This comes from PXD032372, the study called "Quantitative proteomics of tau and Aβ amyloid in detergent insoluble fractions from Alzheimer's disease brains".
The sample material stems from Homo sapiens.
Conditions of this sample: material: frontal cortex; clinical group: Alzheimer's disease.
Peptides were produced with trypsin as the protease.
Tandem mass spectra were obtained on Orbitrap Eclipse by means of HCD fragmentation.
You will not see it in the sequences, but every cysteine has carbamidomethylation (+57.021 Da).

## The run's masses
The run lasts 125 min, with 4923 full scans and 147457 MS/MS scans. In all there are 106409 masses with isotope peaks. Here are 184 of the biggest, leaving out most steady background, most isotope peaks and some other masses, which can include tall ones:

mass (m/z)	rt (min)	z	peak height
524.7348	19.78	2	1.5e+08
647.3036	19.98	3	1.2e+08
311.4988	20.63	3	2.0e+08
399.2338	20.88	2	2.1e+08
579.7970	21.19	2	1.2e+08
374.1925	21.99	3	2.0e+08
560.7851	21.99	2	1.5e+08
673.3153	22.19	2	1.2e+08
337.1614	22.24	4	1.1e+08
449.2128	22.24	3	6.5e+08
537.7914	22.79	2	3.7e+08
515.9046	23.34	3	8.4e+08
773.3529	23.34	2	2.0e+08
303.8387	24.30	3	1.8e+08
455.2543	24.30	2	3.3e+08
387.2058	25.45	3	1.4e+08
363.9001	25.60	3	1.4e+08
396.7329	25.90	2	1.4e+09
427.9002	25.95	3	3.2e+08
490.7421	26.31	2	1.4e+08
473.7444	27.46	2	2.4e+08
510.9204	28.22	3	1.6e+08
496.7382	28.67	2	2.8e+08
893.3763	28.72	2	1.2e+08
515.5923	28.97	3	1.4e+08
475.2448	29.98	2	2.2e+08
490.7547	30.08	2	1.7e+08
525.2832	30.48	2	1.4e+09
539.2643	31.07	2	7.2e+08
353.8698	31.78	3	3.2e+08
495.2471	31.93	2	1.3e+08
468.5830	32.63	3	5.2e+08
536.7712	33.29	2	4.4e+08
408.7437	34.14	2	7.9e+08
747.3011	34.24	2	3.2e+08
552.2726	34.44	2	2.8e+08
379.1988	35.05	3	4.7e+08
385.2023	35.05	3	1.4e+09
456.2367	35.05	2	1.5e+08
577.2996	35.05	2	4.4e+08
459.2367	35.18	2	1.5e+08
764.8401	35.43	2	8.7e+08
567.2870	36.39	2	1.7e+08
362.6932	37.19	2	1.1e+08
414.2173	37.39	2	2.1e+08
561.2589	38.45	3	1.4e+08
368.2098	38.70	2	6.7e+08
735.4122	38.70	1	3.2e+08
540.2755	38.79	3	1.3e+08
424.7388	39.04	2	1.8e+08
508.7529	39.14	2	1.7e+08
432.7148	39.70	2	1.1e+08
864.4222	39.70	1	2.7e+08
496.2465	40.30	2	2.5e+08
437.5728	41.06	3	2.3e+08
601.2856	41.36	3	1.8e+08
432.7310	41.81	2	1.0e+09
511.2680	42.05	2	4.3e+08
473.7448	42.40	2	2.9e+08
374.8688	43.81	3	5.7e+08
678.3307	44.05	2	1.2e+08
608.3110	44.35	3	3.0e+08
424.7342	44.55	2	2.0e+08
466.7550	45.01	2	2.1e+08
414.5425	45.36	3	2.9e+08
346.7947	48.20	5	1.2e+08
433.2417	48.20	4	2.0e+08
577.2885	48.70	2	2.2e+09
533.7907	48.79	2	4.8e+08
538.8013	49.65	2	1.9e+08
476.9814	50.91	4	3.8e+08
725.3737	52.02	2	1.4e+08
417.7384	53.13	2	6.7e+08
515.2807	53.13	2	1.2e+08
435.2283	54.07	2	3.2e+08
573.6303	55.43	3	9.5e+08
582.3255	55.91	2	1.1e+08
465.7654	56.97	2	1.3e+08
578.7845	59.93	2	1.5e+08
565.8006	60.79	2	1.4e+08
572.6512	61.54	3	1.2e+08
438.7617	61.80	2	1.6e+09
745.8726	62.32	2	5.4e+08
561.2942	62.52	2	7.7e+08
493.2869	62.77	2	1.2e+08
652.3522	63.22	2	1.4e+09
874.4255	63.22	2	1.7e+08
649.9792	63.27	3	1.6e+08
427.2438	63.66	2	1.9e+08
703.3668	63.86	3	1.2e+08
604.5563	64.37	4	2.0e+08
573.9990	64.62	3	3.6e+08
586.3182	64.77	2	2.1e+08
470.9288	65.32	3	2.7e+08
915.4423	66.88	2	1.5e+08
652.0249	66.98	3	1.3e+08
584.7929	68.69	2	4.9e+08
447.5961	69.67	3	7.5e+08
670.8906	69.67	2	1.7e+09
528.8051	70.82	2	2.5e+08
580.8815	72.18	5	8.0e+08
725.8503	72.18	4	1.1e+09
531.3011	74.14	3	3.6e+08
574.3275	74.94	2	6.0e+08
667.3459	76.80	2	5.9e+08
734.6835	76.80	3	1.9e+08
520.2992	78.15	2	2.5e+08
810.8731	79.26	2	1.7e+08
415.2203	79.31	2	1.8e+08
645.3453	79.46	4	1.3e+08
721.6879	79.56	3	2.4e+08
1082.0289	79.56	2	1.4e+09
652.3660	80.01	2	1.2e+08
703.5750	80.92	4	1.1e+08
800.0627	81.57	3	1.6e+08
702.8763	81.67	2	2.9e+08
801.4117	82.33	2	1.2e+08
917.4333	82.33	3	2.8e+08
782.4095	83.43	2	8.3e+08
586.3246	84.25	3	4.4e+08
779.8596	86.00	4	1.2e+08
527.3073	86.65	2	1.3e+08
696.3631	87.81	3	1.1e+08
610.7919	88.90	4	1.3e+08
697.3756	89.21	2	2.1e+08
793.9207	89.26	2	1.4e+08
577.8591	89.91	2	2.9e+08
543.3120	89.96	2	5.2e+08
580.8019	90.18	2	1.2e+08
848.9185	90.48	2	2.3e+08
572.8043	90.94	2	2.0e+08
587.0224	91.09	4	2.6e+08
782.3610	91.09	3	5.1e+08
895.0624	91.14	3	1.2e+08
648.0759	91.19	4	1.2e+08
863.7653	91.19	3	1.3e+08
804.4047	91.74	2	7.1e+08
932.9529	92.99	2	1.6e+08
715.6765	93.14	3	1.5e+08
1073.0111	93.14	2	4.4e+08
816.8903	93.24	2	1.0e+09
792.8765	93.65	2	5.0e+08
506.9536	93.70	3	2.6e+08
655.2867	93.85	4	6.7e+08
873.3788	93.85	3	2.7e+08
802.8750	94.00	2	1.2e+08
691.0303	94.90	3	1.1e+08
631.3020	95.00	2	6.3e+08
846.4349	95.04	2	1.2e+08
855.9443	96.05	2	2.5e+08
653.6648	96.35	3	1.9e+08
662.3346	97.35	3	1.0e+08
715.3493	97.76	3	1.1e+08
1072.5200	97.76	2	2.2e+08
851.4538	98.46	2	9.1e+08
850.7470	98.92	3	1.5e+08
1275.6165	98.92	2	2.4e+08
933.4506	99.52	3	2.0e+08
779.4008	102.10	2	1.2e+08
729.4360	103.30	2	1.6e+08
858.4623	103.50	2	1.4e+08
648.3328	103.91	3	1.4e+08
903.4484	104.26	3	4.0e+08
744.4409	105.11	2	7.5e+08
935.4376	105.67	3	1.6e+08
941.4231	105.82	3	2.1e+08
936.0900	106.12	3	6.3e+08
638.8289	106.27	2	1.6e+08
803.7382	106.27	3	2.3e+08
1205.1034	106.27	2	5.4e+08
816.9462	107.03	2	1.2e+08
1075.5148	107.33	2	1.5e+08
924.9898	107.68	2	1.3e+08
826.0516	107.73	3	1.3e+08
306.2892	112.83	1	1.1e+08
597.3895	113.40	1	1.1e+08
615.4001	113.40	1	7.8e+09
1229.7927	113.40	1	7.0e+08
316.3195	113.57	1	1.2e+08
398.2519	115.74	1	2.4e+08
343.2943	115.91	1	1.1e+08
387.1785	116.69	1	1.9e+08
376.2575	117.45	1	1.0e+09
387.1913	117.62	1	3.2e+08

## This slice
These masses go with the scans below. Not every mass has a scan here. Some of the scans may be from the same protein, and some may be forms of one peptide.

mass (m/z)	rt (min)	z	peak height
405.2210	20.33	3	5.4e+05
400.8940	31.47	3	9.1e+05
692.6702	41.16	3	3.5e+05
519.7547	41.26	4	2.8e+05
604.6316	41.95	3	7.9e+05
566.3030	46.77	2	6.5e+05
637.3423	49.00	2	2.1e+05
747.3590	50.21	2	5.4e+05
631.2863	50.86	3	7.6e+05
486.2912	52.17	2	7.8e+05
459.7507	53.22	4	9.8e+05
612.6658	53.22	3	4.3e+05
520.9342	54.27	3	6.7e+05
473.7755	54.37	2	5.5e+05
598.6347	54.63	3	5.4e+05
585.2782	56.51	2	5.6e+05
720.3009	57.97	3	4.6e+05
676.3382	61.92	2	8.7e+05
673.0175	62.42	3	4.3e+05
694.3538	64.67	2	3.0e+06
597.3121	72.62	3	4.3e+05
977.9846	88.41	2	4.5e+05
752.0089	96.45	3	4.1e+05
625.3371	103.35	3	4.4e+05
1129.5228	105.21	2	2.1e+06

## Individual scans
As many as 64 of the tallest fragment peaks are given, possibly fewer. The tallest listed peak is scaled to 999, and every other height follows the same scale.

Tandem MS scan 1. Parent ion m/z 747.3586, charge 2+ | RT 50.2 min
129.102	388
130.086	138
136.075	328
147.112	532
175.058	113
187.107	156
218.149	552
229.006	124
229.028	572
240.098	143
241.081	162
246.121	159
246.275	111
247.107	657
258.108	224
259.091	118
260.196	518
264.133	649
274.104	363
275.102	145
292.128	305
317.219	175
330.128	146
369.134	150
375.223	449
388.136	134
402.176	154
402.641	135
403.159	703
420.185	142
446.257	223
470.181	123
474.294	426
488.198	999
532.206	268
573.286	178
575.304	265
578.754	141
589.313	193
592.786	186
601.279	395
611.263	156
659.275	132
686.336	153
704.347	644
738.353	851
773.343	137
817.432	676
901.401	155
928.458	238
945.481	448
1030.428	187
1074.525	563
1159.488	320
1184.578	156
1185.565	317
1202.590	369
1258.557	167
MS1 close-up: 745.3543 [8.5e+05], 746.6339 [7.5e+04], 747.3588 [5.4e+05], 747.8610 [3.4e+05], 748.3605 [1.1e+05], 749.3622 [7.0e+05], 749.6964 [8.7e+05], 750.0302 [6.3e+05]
Peak annotations: 147.112 -> y(1)+, 218.149 -> y(2)+, 317.219 -> y(3)+, 446.257 -> y(4)+, 575.304 -> y(5)+, 704.347 -> y(6)+, 817.432 -> y(7)+, 945.481 -> y(8)+, 1074.525 -> y(9)+, 1202.590 -> y(10)+, 292.128 -> b(2)+, 420.185 -> b(3)+, 129.102 -> y(1)-H2O+, 130.086 -> y(1)-NH3+, 686.336 -> y(6)-H2O+, 928.458 -> y(8)-NH3+, 1184.578 -> y(10)-H2O+, 1185.565 -> y(10)-NH3+, 592.786 -> y(10)-H2O++, 275.102 -> b(2)-NH3+, 402.176 -> b(3)-H2O+, 403.159 -> b(3)-NH3+, 532.206 -> b(4)-NH3+, 659.275 -> b(5)-H2O+, 773.343 -> b(6)-NH3+, 901.401 -> b(7)-H2O+, 1030.428 -> b(8)-H2O+, 1159.488 -> b(9)-H2O+, 1258.557 -> b(10)-H2O+, 264.133 -> a(2)+, 738.353 -> prec-H2O++, 240.098 -> internal QE-H2O, 241.081 -> internal EE-H2O, 258.108 -> internal QE, 259.091 -> internal EE, 388.136 -> internal EEE, 136.075 -> Imm-Y
Possible identities: {"QYQEQLEEEVAK": "very strong"}

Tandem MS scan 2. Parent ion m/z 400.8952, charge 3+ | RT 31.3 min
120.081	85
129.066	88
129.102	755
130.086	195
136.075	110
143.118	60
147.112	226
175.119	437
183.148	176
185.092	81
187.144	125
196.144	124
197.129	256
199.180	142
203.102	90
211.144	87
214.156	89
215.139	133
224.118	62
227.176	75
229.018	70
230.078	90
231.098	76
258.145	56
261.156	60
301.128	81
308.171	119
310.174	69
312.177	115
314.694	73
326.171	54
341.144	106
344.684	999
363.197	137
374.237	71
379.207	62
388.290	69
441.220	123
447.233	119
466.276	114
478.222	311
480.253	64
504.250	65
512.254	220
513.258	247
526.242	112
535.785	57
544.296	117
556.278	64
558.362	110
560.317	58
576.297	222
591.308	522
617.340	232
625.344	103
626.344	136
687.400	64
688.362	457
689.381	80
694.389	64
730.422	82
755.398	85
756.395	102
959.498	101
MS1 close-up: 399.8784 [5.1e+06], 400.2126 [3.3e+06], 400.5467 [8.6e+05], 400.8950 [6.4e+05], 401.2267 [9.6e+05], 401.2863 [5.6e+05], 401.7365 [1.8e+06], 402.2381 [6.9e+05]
Peak annotations: 147.112 -> y(1)+, 310.174 -> y(2)+, 447.233 -> y(3)+, 224.118 -> y(3)++, 560.317 -> y(4)+, 617.340 -> y(5)+, 730.422 -> y(6)+, 959.498 -> y(8)+, 480.253 -> y(8)++, 544.296 -> y(9)++, 129.102 -> y(1)-H2O+, 130.086 -> y(1)-NH3+, 535.785 -> y(9)-NH3++, 312.177 -> b(6)-H2O++, 136.075 -> Imm-Y
Possible identities: {"LKDNLGIHYK": "very strong"}
Apparently also in the isolation window: IPLDTSR/2 at m/z 401.23, with 175.119 -> y(1)+, 211.144 -> b(2)+, 363.197 -> y(3)+, 478.222 -> y(4)+, 591.308 -> y(5)+, 688.362 -> y(6)+

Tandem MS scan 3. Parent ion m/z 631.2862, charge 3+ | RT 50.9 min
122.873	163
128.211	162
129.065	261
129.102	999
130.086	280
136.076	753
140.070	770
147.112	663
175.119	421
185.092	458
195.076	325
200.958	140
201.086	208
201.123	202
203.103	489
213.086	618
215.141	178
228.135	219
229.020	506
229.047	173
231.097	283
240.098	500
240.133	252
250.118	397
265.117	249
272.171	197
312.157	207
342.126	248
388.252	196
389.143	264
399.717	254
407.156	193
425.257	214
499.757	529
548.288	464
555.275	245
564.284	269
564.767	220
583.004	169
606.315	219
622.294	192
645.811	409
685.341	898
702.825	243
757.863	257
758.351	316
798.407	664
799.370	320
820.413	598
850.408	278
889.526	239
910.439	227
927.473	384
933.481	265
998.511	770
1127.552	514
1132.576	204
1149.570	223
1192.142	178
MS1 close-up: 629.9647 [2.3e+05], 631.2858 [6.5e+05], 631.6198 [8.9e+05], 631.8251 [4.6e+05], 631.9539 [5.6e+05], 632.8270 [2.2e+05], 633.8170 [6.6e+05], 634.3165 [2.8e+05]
Peak annotations: 147.112 -> y(1)+, 388.252 -> y(3)+, 548.288 -> y(4)+, 685.341 -> y(5)+, 399.717 -> y(6)++, 927.473 -> y(7)+, 998.511 -> y(8)+, 499.757 -> y(8)++, 1127.552 -> y(9)+, 564.284 -> y(9)++, 645.811 -> y(10)++, 702.825 -> y(11)++, 231.097 -> b(2)+, 129.102 -> y(1)-H2O+, 130.086 -> y(1)-NH3+, 910.439 -> y(7)-NH3+, 555.275 -> y(9)-H2O++, 757.863 -> y(12)-H2O++, 758.351 -> y(12)-NH3++, 213.086 -> b(2)-H2O+, 342.126 -> b(3)-H2O+, 203.103 -> a(2)+, 201.086 -> internal EA, 389.143 -> internal NYE-H2O, 407.156 -> internal NYE, 136.076 -> Imm-Y
Possible identities: {"ETEQNYEAEIHCLQK": "very strong"}

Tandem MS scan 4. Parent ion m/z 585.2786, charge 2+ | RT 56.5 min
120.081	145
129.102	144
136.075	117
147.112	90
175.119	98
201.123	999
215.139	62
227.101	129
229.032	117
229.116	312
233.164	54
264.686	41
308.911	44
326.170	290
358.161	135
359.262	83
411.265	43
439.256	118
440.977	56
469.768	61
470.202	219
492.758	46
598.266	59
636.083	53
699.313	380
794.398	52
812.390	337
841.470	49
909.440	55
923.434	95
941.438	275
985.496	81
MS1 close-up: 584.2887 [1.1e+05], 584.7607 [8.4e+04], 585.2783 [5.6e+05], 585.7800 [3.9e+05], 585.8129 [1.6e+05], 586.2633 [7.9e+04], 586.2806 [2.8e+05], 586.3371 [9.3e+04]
Peak annotations: 147.112 -> y(1)+, 470.202 -> y(3)+, 598.266 -> y(4)+, 699.313 -> y(5)+, 812.390 -> y(6)+, 941.438 -> y(7)+, 229.116 -> b(2)+, 358.161 -> b(3)+, 129.102 -> y(1)-H2O+, 794.398 -> y(6)-H2O+, 923.434 -> y(7)-H2O+, 201.123 -> a(2)+, 215.139 -> internal LT, 136.075 -> Imm-Y
Possible identities: {"DLELTQCYK": "very strong"}

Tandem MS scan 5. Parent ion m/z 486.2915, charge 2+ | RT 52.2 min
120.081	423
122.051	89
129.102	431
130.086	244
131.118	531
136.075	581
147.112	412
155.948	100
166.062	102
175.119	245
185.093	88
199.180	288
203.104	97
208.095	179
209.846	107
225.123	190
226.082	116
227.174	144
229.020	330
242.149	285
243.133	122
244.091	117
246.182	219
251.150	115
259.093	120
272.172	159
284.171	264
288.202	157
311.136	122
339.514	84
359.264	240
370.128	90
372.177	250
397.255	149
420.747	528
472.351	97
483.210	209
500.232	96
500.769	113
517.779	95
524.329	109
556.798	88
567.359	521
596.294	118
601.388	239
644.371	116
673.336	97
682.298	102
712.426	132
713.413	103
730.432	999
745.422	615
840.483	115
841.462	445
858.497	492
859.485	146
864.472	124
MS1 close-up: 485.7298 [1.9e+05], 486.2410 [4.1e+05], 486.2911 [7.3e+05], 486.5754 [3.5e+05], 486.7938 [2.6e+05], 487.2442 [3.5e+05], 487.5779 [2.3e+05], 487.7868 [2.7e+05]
Peak annotations: 147.112 -> y(1)+, 246.182 -> y(2)+, 359.264 -> y(3)+, 472.351 -> y(4)+, 601.388 -> y(5)+, 730.432 -> y(6)+, 858.497 -> y(7)+, 242.149 -> b(2)+, 500.232 -> b(4)+, 129.102 -> y(1)-H2O+, 130.086 -> y(1)-NH3+, 712.426 -> y(6)-H2O+, 713.413 -> y(6)-NH3+, 840.483 -> y(7)-H2O+, 841.462 -> y(7)-NH3+, 420.747 -> y(7)-H2O++, 225.123 -> b(2)-NH3+, 483.210 -> b(4)-NH3+, 596.294 -> b(5)-NH3+, 199.180 -> internal LL-CO, 227.174 -> internal LL, 243.133 -> internal EL, 259.093 -> internal EE, 372.177 -> internal EEL
Possible identities: {"LQEELLVK": "very strong"}

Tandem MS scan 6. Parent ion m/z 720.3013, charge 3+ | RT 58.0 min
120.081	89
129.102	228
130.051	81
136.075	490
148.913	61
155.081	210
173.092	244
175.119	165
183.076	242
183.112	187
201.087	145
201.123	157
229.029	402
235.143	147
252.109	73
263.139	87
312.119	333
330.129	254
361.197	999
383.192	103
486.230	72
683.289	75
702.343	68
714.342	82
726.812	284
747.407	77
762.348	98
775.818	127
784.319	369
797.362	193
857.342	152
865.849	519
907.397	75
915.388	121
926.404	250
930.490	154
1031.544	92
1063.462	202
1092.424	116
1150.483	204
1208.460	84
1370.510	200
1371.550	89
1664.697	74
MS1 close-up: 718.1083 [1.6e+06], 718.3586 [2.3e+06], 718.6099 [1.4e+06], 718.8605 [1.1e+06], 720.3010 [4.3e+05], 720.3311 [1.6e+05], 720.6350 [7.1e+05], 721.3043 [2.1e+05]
Peak annotations: 175.119 -> y(1)+, 361.197 -> y(2)+, 797.362 -> y(6)+, 926.404 -> y(7)+, 1063.462 -> y(8)+, 1150.483 -> y(9)+, 683.289 -> y(11)++, 726.812 -> y(12)++, 784.319 -> y(13)++, 865.849 -> y(14)++, 915.388 -> y(15)++, 201.087 -> b(2)+, 330.129 -> b(3)+, 775.818 -> y(13)-NH3++, 857.342 -> y(14)-NH3++, 183.076 -> b(2)-H2O+, 312.119 -> b(3)-H2O+, 173.092 -> a(2)+, 235.143 -> internal VY-CO, 263.139 -> internal VY, 120.081 -> Imm-F, 136.075 -> Imm-Y
Possible identities: {"EAEVYDSSQSHESFSDWR": "very strong"}

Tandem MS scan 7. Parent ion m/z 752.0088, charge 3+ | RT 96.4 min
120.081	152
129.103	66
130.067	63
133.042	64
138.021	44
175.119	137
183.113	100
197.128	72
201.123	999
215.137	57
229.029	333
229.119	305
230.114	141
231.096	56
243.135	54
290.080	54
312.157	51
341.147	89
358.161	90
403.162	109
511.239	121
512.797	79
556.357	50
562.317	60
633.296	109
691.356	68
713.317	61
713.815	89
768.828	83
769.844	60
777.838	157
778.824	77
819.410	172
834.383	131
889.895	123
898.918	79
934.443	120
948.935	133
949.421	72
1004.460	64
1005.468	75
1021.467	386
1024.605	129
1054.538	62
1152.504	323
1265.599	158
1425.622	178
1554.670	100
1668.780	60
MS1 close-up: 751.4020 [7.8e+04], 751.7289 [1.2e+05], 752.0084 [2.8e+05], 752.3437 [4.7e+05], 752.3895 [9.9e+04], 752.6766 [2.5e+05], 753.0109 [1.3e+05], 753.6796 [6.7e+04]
Peak annotations: 175.119 -> y(1)+, 562.317 -> y(4)+, 691.356 -> y(5)+, 819.410 -> y(6)+, 934.443 -> y(7)+, 1021.467 -> y(8)+, 511.239 -> y(8)++, 1152.504 -> y(9)+, 1265.599 -> y(10)+, 633.296 -> y(10)++, 1425.622 -> y(11)+, 713.317 -> y(11)++, 1554.670 -> y(12)+, 777.838 -> y(12)++, 834.383 -> y(13)++, 948.935 -> y(15)++, 229.119 -> b(2)+, 358.161 -> b(3)+, 1004.460 -> y(8)-NH3+, 768.828 -> y(12)-H2O++, 889.895 -> y(14)-NH3++, 201.123 -> a(2)+, 230.114 -> internal TQ, 231.096 -> internal ET, 243.135 -> internal LE, 290.080 -> internal EC, 403.162 -> internal IEC, 133.042 -> Imm-C(cam), 713.815 -> y(11)++ iso1, 1005.468 -> y(8)-NH3+ iso1
Possible identities: {"DLETQIECLMSDQECVKR": "very strong"}

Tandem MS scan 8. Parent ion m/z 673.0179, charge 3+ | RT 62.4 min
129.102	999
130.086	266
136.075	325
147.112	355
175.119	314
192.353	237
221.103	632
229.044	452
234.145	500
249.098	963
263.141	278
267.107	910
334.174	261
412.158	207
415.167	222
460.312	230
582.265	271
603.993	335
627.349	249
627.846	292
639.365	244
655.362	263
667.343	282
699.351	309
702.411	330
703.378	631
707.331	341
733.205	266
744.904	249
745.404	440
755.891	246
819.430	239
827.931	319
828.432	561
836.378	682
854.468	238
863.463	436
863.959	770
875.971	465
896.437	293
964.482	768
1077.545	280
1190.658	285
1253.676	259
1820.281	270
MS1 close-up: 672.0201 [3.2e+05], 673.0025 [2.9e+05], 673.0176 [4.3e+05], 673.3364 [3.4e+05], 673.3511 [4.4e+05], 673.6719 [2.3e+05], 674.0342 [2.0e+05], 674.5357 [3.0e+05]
Peak annotations: 147.112 -> y(1)+, 707.331 -> y(6)+, 836.378 -> y(7)+, 964.482 -> y(8)+, 1077.545 -> y(9)+, 1190.658 -> y(10)+, 744.904 -> y(13)++, 875.971 -> y(15)++, 267.107 -> b(2)+, 699.351 -> b(6)+, 129.102 -> y(1)-H2O+, 130.086 -> y(1)-NH3+, 249.098 -> b(2)-H2O+, 412.158 -> b(3)-H2O+, 582.265 -> b(5)-H2O+, 667.343 -> prec-NH3+++, 334.174 -> internal YVA, 136.075 -> Imm-Y, 745.404 -> y(13)++ iso1
Possible identities: {"EHYVAVQLLKEECGTLK": "very strong"}

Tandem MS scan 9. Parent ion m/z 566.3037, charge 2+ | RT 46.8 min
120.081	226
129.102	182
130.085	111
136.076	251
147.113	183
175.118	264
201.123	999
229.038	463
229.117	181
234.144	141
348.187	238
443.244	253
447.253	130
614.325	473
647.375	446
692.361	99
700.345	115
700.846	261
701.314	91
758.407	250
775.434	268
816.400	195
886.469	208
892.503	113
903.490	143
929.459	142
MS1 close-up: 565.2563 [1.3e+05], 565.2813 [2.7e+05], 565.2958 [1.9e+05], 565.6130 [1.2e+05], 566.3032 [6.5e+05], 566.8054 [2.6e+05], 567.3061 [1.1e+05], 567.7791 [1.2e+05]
Peak annotations: 147.113 -> y(1)+, 234.144 -> y(2)+, 348.187 -> y(3)+, 447.253 -> y(4)+, 647.375 -> y(6)+, 775.434 -> y(7)+, 903.490 -> y(8)+, 229.117 -> b(2)+, 129.102 -> y(1)-H2O+, 130.085 -> y(1)-NH3+, 758.407 -> y(7)-NH3+, 886.469 -> y(8)-NH3+, 443.244 -> y(8)-H2O++, 201.123 -> a(2)+
Possible identities: {"DLQQSLVNSK": "very strong"}

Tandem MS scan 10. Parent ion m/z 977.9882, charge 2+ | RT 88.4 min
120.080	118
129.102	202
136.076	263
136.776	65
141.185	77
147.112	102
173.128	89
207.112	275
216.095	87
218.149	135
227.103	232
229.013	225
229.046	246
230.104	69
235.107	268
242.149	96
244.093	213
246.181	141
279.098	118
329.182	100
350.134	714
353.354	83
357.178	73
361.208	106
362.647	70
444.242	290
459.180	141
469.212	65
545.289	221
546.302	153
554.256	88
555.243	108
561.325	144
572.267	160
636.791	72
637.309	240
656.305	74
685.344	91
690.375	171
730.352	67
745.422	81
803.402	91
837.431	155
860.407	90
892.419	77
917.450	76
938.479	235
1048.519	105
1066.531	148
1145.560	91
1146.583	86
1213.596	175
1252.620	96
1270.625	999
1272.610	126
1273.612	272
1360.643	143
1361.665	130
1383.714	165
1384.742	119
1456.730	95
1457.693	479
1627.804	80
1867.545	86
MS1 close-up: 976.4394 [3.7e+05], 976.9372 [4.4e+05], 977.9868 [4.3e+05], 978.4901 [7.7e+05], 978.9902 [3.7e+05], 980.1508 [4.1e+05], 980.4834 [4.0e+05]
Peak annotations: 147.112 -> y(1)+, 246.181 -> y(2)+, 361.208 -> y(3)+, 561.325 -> y(5)+, 690.375 -> y(6)+, 837.431 -> y(7)+, 938.479 -> y(8)+, 1066.531 -> y(9)+, 1213.596 -> y(10)+, 1270.625 -> y(11)+, 1383.714 -> y(12)+, 329.182 -> b(3)+, 572.267 -> b(5)+, 685.344 -> b(6)+, 129.102 -> y(1)-H2O+, 1048.519 -> y(9)-H2O+, 1252.620 -> y(11)-H2O+, 554.256 -> b(5)-H2O+, 555.243 -> b(5)-NH3+, 173.128 -> a(2)+, 357.178 -> internal DQI, 459.180 -> internal SQDQ, 120.080 -> Imm-F
Possible identities: {"LSQDQIGFQTFETVDVK": "very strong"}

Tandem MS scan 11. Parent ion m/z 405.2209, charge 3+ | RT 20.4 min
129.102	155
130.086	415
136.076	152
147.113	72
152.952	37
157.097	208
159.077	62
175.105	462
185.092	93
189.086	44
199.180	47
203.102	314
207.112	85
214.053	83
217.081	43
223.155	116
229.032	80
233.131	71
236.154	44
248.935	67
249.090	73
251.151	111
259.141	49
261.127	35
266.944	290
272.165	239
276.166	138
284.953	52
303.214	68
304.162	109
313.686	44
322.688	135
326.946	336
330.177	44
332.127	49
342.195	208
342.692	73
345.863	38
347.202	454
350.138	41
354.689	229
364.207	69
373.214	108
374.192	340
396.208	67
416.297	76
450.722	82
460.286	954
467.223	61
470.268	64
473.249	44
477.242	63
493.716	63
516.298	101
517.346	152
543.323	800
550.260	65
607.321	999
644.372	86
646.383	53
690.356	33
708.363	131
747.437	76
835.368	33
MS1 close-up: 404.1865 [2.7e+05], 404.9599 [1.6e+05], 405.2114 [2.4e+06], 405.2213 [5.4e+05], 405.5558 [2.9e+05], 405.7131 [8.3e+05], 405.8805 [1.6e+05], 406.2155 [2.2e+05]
Peak annotations: 303.214 -> y(2)+, 416.297 -> y(3)+, 517.346 -> y(4)+, 646.383 -> y(5)+, 747.437 -> y(6)+, 251.151 -> b(2)+, 467.223 -> b(4)+, 473.249 -> y(8)-H2O++, 550.260 -> b(5)-H2O+, 223.155 -> a(2)+
Possible identities: {"HISETETLKR": "strong"}

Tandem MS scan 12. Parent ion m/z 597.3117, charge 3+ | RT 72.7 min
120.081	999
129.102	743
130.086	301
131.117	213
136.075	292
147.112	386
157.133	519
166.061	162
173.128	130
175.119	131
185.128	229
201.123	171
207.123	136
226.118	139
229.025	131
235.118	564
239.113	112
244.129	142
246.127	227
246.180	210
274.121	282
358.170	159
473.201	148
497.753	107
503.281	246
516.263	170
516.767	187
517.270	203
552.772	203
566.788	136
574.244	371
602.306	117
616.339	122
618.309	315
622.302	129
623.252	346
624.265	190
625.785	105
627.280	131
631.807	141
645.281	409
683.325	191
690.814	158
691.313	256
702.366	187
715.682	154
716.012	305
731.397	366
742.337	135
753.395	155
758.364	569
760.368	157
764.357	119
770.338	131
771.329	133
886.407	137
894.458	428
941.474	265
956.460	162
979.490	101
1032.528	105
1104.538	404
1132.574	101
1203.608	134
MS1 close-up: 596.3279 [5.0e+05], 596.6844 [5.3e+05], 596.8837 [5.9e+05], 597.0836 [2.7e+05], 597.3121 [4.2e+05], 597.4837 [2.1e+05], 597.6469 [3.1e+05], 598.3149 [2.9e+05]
Peak annotations: 175.119 -> y(1)+, 517.270 -> y(4)+, 616.339 -> y(5)+, 753.395 -> y(6)+, 941.474 -> y(8)+, 1104.538 -> y(9)+, 552.772 -> y(9)++, 1203.608 -> y(10)+, 602.306 -> y(10)++, 702.366 -> y(12)++, 274.121 -> b(2)+, 246.127 -> a(2)+, 136.075 -> Imm-Y
Possible identities: {"ICLSLVYSTHVDQVR": "very strong"}

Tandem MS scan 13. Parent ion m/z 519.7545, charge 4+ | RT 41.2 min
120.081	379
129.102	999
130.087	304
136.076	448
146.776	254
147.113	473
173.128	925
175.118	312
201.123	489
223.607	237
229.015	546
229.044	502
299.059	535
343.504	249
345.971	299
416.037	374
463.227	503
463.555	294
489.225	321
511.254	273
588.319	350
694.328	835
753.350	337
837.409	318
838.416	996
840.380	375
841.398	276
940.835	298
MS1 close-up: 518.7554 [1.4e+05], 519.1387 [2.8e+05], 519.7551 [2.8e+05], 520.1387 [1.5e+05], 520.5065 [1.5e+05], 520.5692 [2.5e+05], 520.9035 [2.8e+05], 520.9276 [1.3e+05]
Peak annotations: 175.118 -> y(1)+, 753.350 -> y(6)+, 840.380 -> y(7)+, 694.328 -> y(12)++, 463.227 -> y(12)+++, 489.225 -> b(5)+, 136.076 -> Imm-Y
Possible identities: {"SKEGSSIPELAHSDAYQTR": "strong"}

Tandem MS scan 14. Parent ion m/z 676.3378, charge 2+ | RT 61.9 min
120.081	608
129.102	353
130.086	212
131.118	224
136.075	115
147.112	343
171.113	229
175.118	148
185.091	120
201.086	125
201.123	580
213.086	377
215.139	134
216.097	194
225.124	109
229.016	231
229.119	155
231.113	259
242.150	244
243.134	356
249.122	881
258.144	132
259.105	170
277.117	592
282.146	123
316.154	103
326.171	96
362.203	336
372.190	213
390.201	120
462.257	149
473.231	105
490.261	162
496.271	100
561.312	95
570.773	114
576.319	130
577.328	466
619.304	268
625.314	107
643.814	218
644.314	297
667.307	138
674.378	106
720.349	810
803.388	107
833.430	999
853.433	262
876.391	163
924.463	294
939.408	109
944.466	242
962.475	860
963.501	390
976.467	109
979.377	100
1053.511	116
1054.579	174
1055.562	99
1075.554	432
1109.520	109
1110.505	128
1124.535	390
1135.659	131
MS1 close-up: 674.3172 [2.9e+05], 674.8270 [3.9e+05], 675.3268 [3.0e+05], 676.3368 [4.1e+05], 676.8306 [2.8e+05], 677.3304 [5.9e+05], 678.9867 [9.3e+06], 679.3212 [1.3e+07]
Peak annotations: 147.112 -> y(1)+, 362.203 -> y(3)+, 490.261 -> y(4)+, 619.304 -> y(5)+, 720.349 -> y(6)+, 833.430 -> y(7)+, 962.475 -> y(8)+, 1075.554 -> y(9)+, 277.117 -> b(2)+, 390.201 -> b(3)+, 129.102 -> y(1)-H2O+, 130.086 -> y(1)-NH3+, 258.144 -> y(2)-NH3+, 473.231 -> y(4)-NH3+, 944.466 -> y(8)-H2O+, 259.105 -> b(2)-H2O+, 372.190 -> b(3)-H2O+, 249.122 -> a(2)+, 215.139 -> internal LT, 216.097 -> internal QS, 225.124 -> internal LE-H2O, 243.134 -> internal LE, 120.081 -> Imm-F
Possible identities: {"EFLELTEQSQK": "very strong"}

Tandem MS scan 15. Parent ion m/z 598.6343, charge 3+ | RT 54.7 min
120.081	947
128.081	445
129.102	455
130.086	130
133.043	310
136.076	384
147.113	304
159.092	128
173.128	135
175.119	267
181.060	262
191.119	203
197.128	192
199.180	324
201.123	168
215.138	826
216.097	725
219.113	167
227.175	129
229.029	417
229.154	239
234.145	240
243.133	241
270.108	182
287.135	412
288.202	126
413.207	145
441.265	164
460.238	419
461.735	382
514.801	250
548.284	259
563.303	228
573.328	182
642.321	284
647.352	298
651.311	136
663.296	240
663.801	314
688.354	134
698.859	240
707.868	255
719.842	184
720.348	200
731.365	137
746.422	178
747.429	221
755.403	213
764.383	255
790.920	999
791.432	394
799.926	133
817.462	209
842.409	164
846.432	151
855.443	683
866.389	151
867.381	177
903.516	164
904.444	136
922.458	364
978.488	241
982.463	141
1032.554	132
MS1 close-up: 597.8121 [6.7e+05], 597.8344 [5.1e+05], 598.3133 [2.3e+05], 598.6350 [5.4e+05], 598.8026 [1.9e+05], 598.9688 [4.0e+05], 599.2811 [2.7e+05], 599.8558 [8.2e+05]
Peak annotations: 147.113 -> y(1)+, 234.145 -> y(2)+, 460.238 -> y(4)+, 573.328 -> y(5)+, 688.354 -> y(6)+, 413.207 -> y(7)++, 922.458 -> y(8)+, 461.735 -> y(8)++, 663.296 -> y(12)++, 719.842 -> y(13)++, 243.133 -> b(2)+, 129.102 -> y(1)-H2O+, 130.086 -> y(1)-NH3+, 904.444 -> y(8)-H2O+, 215.138 -> a(2)+, 663.801 -> y(12)++ iso1, 720.348 -> y(13)++ iso1
Possible identities: {"EILLSNSDPHDIPESK": "very strong"}

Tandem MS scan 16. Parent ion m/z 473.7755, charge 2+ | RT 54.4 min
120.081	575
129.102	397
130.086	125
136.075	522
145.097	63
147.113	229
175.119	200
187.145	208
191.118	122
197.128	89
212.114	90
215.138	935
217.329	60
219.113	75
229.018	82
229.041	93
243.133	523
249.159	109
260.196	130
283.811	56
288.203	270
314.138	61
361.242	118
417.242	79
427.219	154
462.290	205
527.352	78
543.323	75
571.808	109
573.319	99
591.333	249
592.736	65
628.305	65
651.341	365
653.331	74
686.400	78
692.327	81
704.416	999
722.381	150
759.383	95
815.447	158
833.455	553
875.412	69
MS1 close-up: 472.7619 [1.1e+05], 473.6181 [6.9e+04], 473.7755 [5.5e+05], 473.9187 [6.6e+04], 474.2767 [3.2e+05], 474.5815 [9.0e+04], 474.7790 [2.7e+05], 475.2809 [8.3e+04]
Peak annotations: 147.113 -> y(1)+, 260.196 -> y(2)+, 361.242 -> y(3)+, 462.290 -> y(4)+, 591.333 -> y(5)+, 704.416 -> y(6)+, 833.455 -> y(7)+, 243.133 -> b(2)+, 129.102 -> y(1)-H2O+, 130.086 -> y(1)-NH3+, 573.319 -> y(5)-H2O+, 686.400 -> y(6)-H2O+, 815.447 -> y(7)-H2O+, 215.138 -> a(2)+
Possible identities: {"LELETTLK": "very strong"}

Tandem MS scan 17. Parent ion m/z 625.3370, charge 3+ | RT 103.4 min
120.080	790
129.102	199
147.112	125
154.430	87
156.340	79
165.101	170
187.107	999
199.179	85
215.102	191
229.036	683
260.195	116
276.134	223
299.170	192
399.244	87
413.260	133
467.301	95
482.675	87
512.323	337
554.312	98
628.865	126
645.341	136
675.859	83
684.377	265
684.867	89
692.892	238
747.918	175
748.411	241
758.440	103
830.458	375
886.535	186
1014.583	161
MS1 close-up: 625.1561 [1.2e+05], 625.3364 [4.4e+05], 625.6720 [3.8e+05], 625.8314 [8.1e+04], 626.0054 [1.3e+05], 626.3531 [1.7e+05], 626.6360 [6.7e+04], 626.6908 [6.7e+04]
Peak annotations: 147.112 -> y(1)+, 260.195 -> y(2)+, 758.440 -> y(6)+, 886.535 -> y(7)+, 1014.583 -> y(8)+, 628.865 -> y(10)++, 692.892 -> y(11)++, 830.458 -> y(13)++, 215.102 -> b(2)+, 129.102 -> y(1)-H2O+, 684.377 -> y(11)-NH3++, 747.918 -> y(12)-H2O++, 748.411 -> y(12)-NH3++, 187.107 -> a(2)+, 276.134 -> internal FQ, 120.080 -> Imm-F
Possible identities: {"DVFQQEIQKLEQQLK": "very strong"}

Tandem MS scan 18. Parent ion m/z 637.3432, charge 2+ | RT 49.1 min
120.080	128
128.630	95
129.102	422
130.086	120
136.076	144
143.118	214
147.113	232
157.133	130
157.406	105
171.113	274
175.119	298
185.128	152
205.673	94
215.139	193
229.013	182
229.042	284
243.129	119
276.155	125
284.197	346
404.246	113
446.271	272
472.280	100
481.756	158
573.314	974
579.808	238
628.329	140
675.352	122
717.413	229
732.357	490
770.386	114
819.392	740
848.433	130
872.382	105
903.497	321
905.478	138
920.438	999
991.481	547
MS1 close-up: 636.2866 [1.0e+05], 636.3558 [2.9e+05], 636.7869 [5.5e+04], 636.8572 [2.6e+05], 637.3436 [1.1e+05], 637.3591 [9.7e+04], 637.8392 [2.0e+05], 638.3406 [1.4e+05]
Peak annotations: 147.113 -> y(1)+, 276.155 -> y(2)+, 404.246 -> y(3)+, 717.413 -> y(6)+, 903.497 -> y(7)+, 243.129 -> b(2)+, 129.102 -> y(1)-H2O+, 130.086 -> y(1)-NH3+, 215.139 -> a(2)+, 628.329 -> prec-H2O++
Possible identities: {"ELQWALEKEK": "very strong"}

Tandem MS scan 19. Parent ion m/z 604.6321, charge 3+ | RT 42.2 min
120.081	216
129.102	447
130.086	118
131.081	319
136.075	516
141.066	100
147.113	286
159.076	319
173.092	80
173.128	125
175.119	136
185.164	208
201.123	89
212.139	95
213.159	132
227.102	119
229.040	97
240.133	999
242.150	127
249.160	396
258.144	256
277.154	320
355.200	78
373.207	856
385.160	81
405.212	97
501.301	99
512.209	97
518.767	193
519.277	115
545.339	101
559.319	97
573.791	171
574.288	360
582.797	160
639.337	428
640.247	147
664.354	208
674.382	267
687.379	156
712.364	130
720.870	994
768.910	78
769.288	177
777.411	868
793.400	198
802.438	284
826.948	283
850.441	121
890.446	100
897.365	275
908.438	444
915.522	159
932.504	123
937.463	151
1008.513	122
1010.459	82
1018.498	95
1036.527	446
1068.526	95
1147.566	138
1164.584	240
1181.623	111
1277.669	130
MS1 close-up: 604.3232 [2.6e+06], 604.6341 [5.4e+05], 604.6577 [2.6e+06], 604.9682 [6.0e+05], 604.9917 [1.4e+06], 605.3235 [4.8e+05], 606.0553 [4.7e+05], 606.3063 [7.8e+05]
Peak annotations: 175.119 -> y(1)+, 545.339 -> y(4)+, 674.382 -> y(5)+, 802.438 -> y(6)+, 915.522 -> y(7)+, 512.209 -> b(4)+, 385.160 -> b(6)++, 897.365 -> b(7)+, 1010.459 -> b(8)+
Possible identities: {"[Gln->pyro-Glu]-QREDQEQLQEEIKR": "strong"}
Apparently also in the isolation window: GTVLYLQKDEYKPEK/3 at m/z 604.32, with 147.113 -> y(1)+, 159.076 -> b(2)+, 258.144 -> b(3)+, 373.207 -> y(3)+, 501.301 -> y(4)+, 908.438 -> y(7)+, 1036.527 -> y(8)+, 1164.584 -> y(9)+, 1277.669 -> y(10)+

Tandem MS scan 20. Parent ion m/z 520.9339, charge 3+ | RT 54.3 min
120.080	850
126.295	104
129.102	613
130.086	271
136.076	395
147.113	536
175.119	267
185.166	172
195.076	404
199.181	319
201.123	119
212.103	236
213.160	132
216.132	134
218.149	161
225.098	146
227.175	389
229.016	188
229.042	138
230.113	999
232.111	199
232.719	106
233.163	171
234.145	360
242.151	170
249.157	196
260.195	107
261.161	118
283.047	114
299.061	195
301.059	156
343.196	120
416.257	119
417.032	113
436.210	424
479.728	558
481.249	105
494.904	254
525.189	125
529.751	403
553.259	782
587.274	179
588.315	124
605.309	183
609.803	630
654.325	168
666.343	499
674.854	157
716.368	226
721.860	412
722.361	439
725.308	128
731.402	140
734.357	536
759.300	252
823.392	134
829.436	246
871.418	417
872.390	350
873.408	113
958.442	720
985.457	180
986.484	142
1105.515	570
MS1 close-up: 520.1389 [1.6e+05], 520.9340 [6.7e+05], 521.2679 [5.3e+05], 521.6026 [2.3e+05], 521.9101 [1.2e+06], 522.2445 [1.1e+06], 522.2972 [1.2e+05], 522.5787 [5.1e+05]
Peak annotations: 147.113 -> y(1)+, 234.145 -> y(2)+, 605.309 -> y(5)+, 734.357 -> y(6)+, 871.418 -> y(7)+, 436.210 -> y(7)++, 958.442 -> y(8)+, 479.728 -> y(8)++, 1105.515 -> y(9)+, 553.259 -> y(9)++, 609.803 -> y(10)++, 666.343 -> y(11)++, 230.113 -> b(2)+, 343.196 -> b(3)+, 129.102 -> y(1)-H2O+, 130.086 -> y(1)-NH3+, 216.132 -> y(2)-H2O+, 721.860 -> y(12)-NH3++, 212.103 -> b(2)-H2O+, 199.181 -> internal LL-CO, 201.123 -> internal LS, 225.098 -> internal SH, 227.175 -> internal LL, 233.163 -> internal LF-CO, 242.151 -> internal QL, 261.161 -> internal LF, 120.080 -> Imm-F, 722.361 -> y(12)-NH3++ iso1
Possible identities: {"TQLLFSHEEELSK": "very strong"}

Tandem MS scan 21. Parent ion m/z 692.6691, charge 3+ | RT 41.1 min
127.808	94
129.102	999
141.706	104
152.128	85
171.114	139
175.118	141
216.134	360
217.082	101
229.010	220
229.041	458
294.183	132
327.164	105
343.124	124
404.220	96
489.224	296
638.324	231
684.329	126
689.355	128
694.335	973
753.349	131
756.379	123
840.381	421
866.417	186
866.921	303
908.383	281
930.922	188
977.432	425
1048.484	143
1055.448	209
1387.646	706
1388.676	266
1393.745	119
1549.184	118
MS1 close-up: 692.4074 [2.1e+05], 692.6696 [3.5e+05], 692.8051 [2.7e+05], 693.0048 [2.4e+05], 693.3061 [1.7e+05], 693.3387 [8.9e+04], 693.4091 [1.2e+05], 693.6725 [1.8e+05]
Same neutral mass as scan 13, in a different charge state and at about the same time. Recurring here: scan 13's b(5)+, y(1)+, y(6)+, y(7)+ and y(12)++.
Peak annotations: 175.118 -> y(1)+, 404.220 -> y(3)+, 638.324 -> y(5)+, 753.349 -> y(6)+, 840.381 -> y(7)+, 977.432 -> y(8)+, 1048.484 -> y(9)+, 1387.646 -> y(12)+, 694.335 -> y(12)++, 866.417 -> y(16)++, 930.922 -> y(17)++, 216.134 -> b(2)+, 489.224 -> b(5)+, 689.355 -> b(7)+, 327.164 -> b(3)-H2O+, 866.921 -> y(16)++ iso1
Possible identities: {"SKEGSSIPELAHSDAYQTR": "very strong"}

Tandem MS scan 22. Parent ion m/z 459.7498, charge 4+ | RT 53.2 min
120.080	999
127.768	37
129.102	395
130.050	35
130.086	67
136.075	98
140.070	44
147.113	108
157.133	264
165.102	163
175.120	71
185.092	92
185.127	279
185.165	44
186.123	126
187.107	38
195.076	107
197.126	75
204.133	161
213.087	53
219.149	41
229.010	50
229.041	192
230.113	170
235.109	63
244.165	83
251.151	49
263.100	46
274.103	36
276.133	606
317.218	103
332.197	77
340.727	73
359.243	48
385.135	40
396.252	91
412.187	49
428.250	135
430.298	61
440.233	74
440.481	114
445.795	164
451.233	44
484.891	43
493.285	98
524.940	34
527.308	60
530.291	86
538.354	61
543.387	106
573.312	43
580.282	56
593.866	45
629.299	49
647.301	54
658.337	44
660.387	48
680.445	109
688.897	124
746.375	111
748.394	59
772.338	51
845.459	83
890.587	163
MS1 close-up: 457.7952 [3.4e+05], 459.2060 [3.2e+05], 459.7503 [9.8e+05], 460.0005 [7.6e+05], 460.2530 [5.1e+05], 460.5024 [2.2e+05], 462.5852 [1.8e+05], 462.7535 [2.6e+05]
Peak annotations: 147.113 -> y(1)+, 204.133 -> y(2)+, 317.218 -> y(3)+, 430.298 -> y(4)+, 543.387 -> y(5)+, 680.445 -> y(6)+, 340.727 -> y(6)++, 890.587 -> y(8)+, 445.795 -> y(8)++, 538.354 -> y(10)++, 660.387 -> y(12)++, 688.897 -> y(13)++, 493.285 -> y(14)+++, 230.113 -> b(2)+, 647.301 -> b(12)++, 129.102 -> y(1)-H2O+, 130.086 -> y(1)-NH3+, 186.123 -> y(2)-H2O+, 187.107 -> y(2)-NH3+, 593.866 -> y(11)-H2O++, 213.087 -> b(2)-NH3+, 274.103 -> internal TGD
Possible identities: {"TQETGDEGKPLHLLIGK": "very strong"}

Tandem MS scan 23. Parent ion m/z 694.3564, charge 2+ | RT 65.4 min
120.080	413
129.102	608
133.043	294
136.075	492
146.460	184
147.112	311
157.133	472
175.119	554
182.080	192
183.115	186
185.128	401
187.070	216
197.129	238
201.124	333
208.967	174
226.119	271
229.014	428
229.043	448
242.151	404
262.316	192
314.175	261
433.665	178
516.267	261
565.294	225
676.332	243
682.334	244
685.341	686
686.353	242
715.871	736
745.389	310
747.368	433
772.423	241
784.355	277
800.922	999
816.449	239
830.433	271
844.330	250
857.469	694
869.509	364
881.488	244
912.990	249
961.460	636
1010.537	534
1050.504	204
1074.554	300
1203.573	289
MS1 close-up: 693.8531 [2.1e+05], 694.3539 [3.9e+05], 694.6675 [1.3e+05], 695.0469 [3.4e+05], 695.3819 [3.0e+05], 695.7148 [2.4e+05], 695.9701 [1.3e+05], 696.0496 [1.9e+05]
Peak annotations: 175.119 -> y(1)+, 747.368 -> y(6)+, 961.460 -> y(8)+, 1074.554 -> y(9)+, 1203.573 -> y(10)+, 185.128 -> b(2)+, 314.175 -> b(3)+, 157.133 -> a(2)+, 685.341 -> prec-H2O++
Possible identities: {"ALEIDVEEQVSR": "strong"}

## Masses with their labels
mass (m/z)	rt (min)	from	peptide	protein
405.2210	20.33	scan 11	HISETETLKR	AKAP9
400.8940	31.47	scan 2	LKDNLGIHYK	AKAP9
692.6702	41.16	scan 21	SKEGSSIPELAHSDAYQTR	AKAP9
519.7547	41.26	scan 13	SKEGSSIPELAHSDAYQTR	AKAP9
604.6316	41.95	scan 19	[Gln->pyro-Glu]-QREDQEQLQEEIKR	AKAP9
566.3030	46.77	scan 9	DLQQSLVNSK	AKAP9
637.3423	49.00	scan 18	ELQWALEKEK	AKAP9
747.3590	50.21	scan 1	QYQEQLEEEVAK	AKAP9
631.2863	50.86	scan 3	ETEQNYEAEIHCLQK	AKAP9
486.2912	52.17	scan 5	LQEELLVK	AKAP9
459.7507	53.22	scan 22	TQETGDEGKPLHLLIGK	AKAP9
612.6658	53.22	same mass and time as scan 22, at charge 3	TQETGDEGKPLHLLIGK	AKAP9
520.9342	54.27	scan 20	TQLLFSHEEELSK	AKAP9
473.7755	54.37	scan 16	LELETTLK	AKAP9
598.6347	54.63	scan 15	EILLSNSDPHDIPESK	AKAP9
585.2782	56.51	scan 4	DLELTQCYK	AKAP9
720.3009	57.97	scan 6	EAEVYDSSQSHESFSDWR	AKAP9
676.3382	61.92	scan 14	EFLELTEQSQK	AKAP9
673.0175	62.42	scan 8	EHYVAVQLLKEECGTLK	AKAP9
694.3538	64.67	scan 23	ALEIDVEEQVSR	AKAP9
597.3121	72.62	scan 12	ICLSLVYSTHVDQVR	AKAP9
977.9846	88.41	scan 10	LSQDQIGFQTFETVDVK	AKAP9
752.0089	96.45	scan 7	DLETQIECLMSDQECVKR	AKAP9
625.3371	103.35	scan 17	DVFQQEIQKLEQQLK	AKAP9
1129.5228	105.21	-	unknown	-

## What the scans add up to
- Scans 1, 2, 3, 4, 5, 6, 7, 8, 9, 10, 11, 12, 13, 14, 15, 16, 17, 18, 19, 20, 21, 22 and 23: 22 peptides of A-kinase anchor protein 9 (AKAP9, Q99996). These scans cover residues 227-237, 627-639, 655-664, 704-713, 1118-1132, 1174-1190, 1356-1370, 1435-1446, 1493-1509, 1527-1542, 1619-1632, 2025-2036, 2081-2095, 2326-2343, 2512-2520, 2715-2722, 2846-2872, 2880-2898, 3006-3023, 3173-3180 and 3219-3228 of its 3907 residues.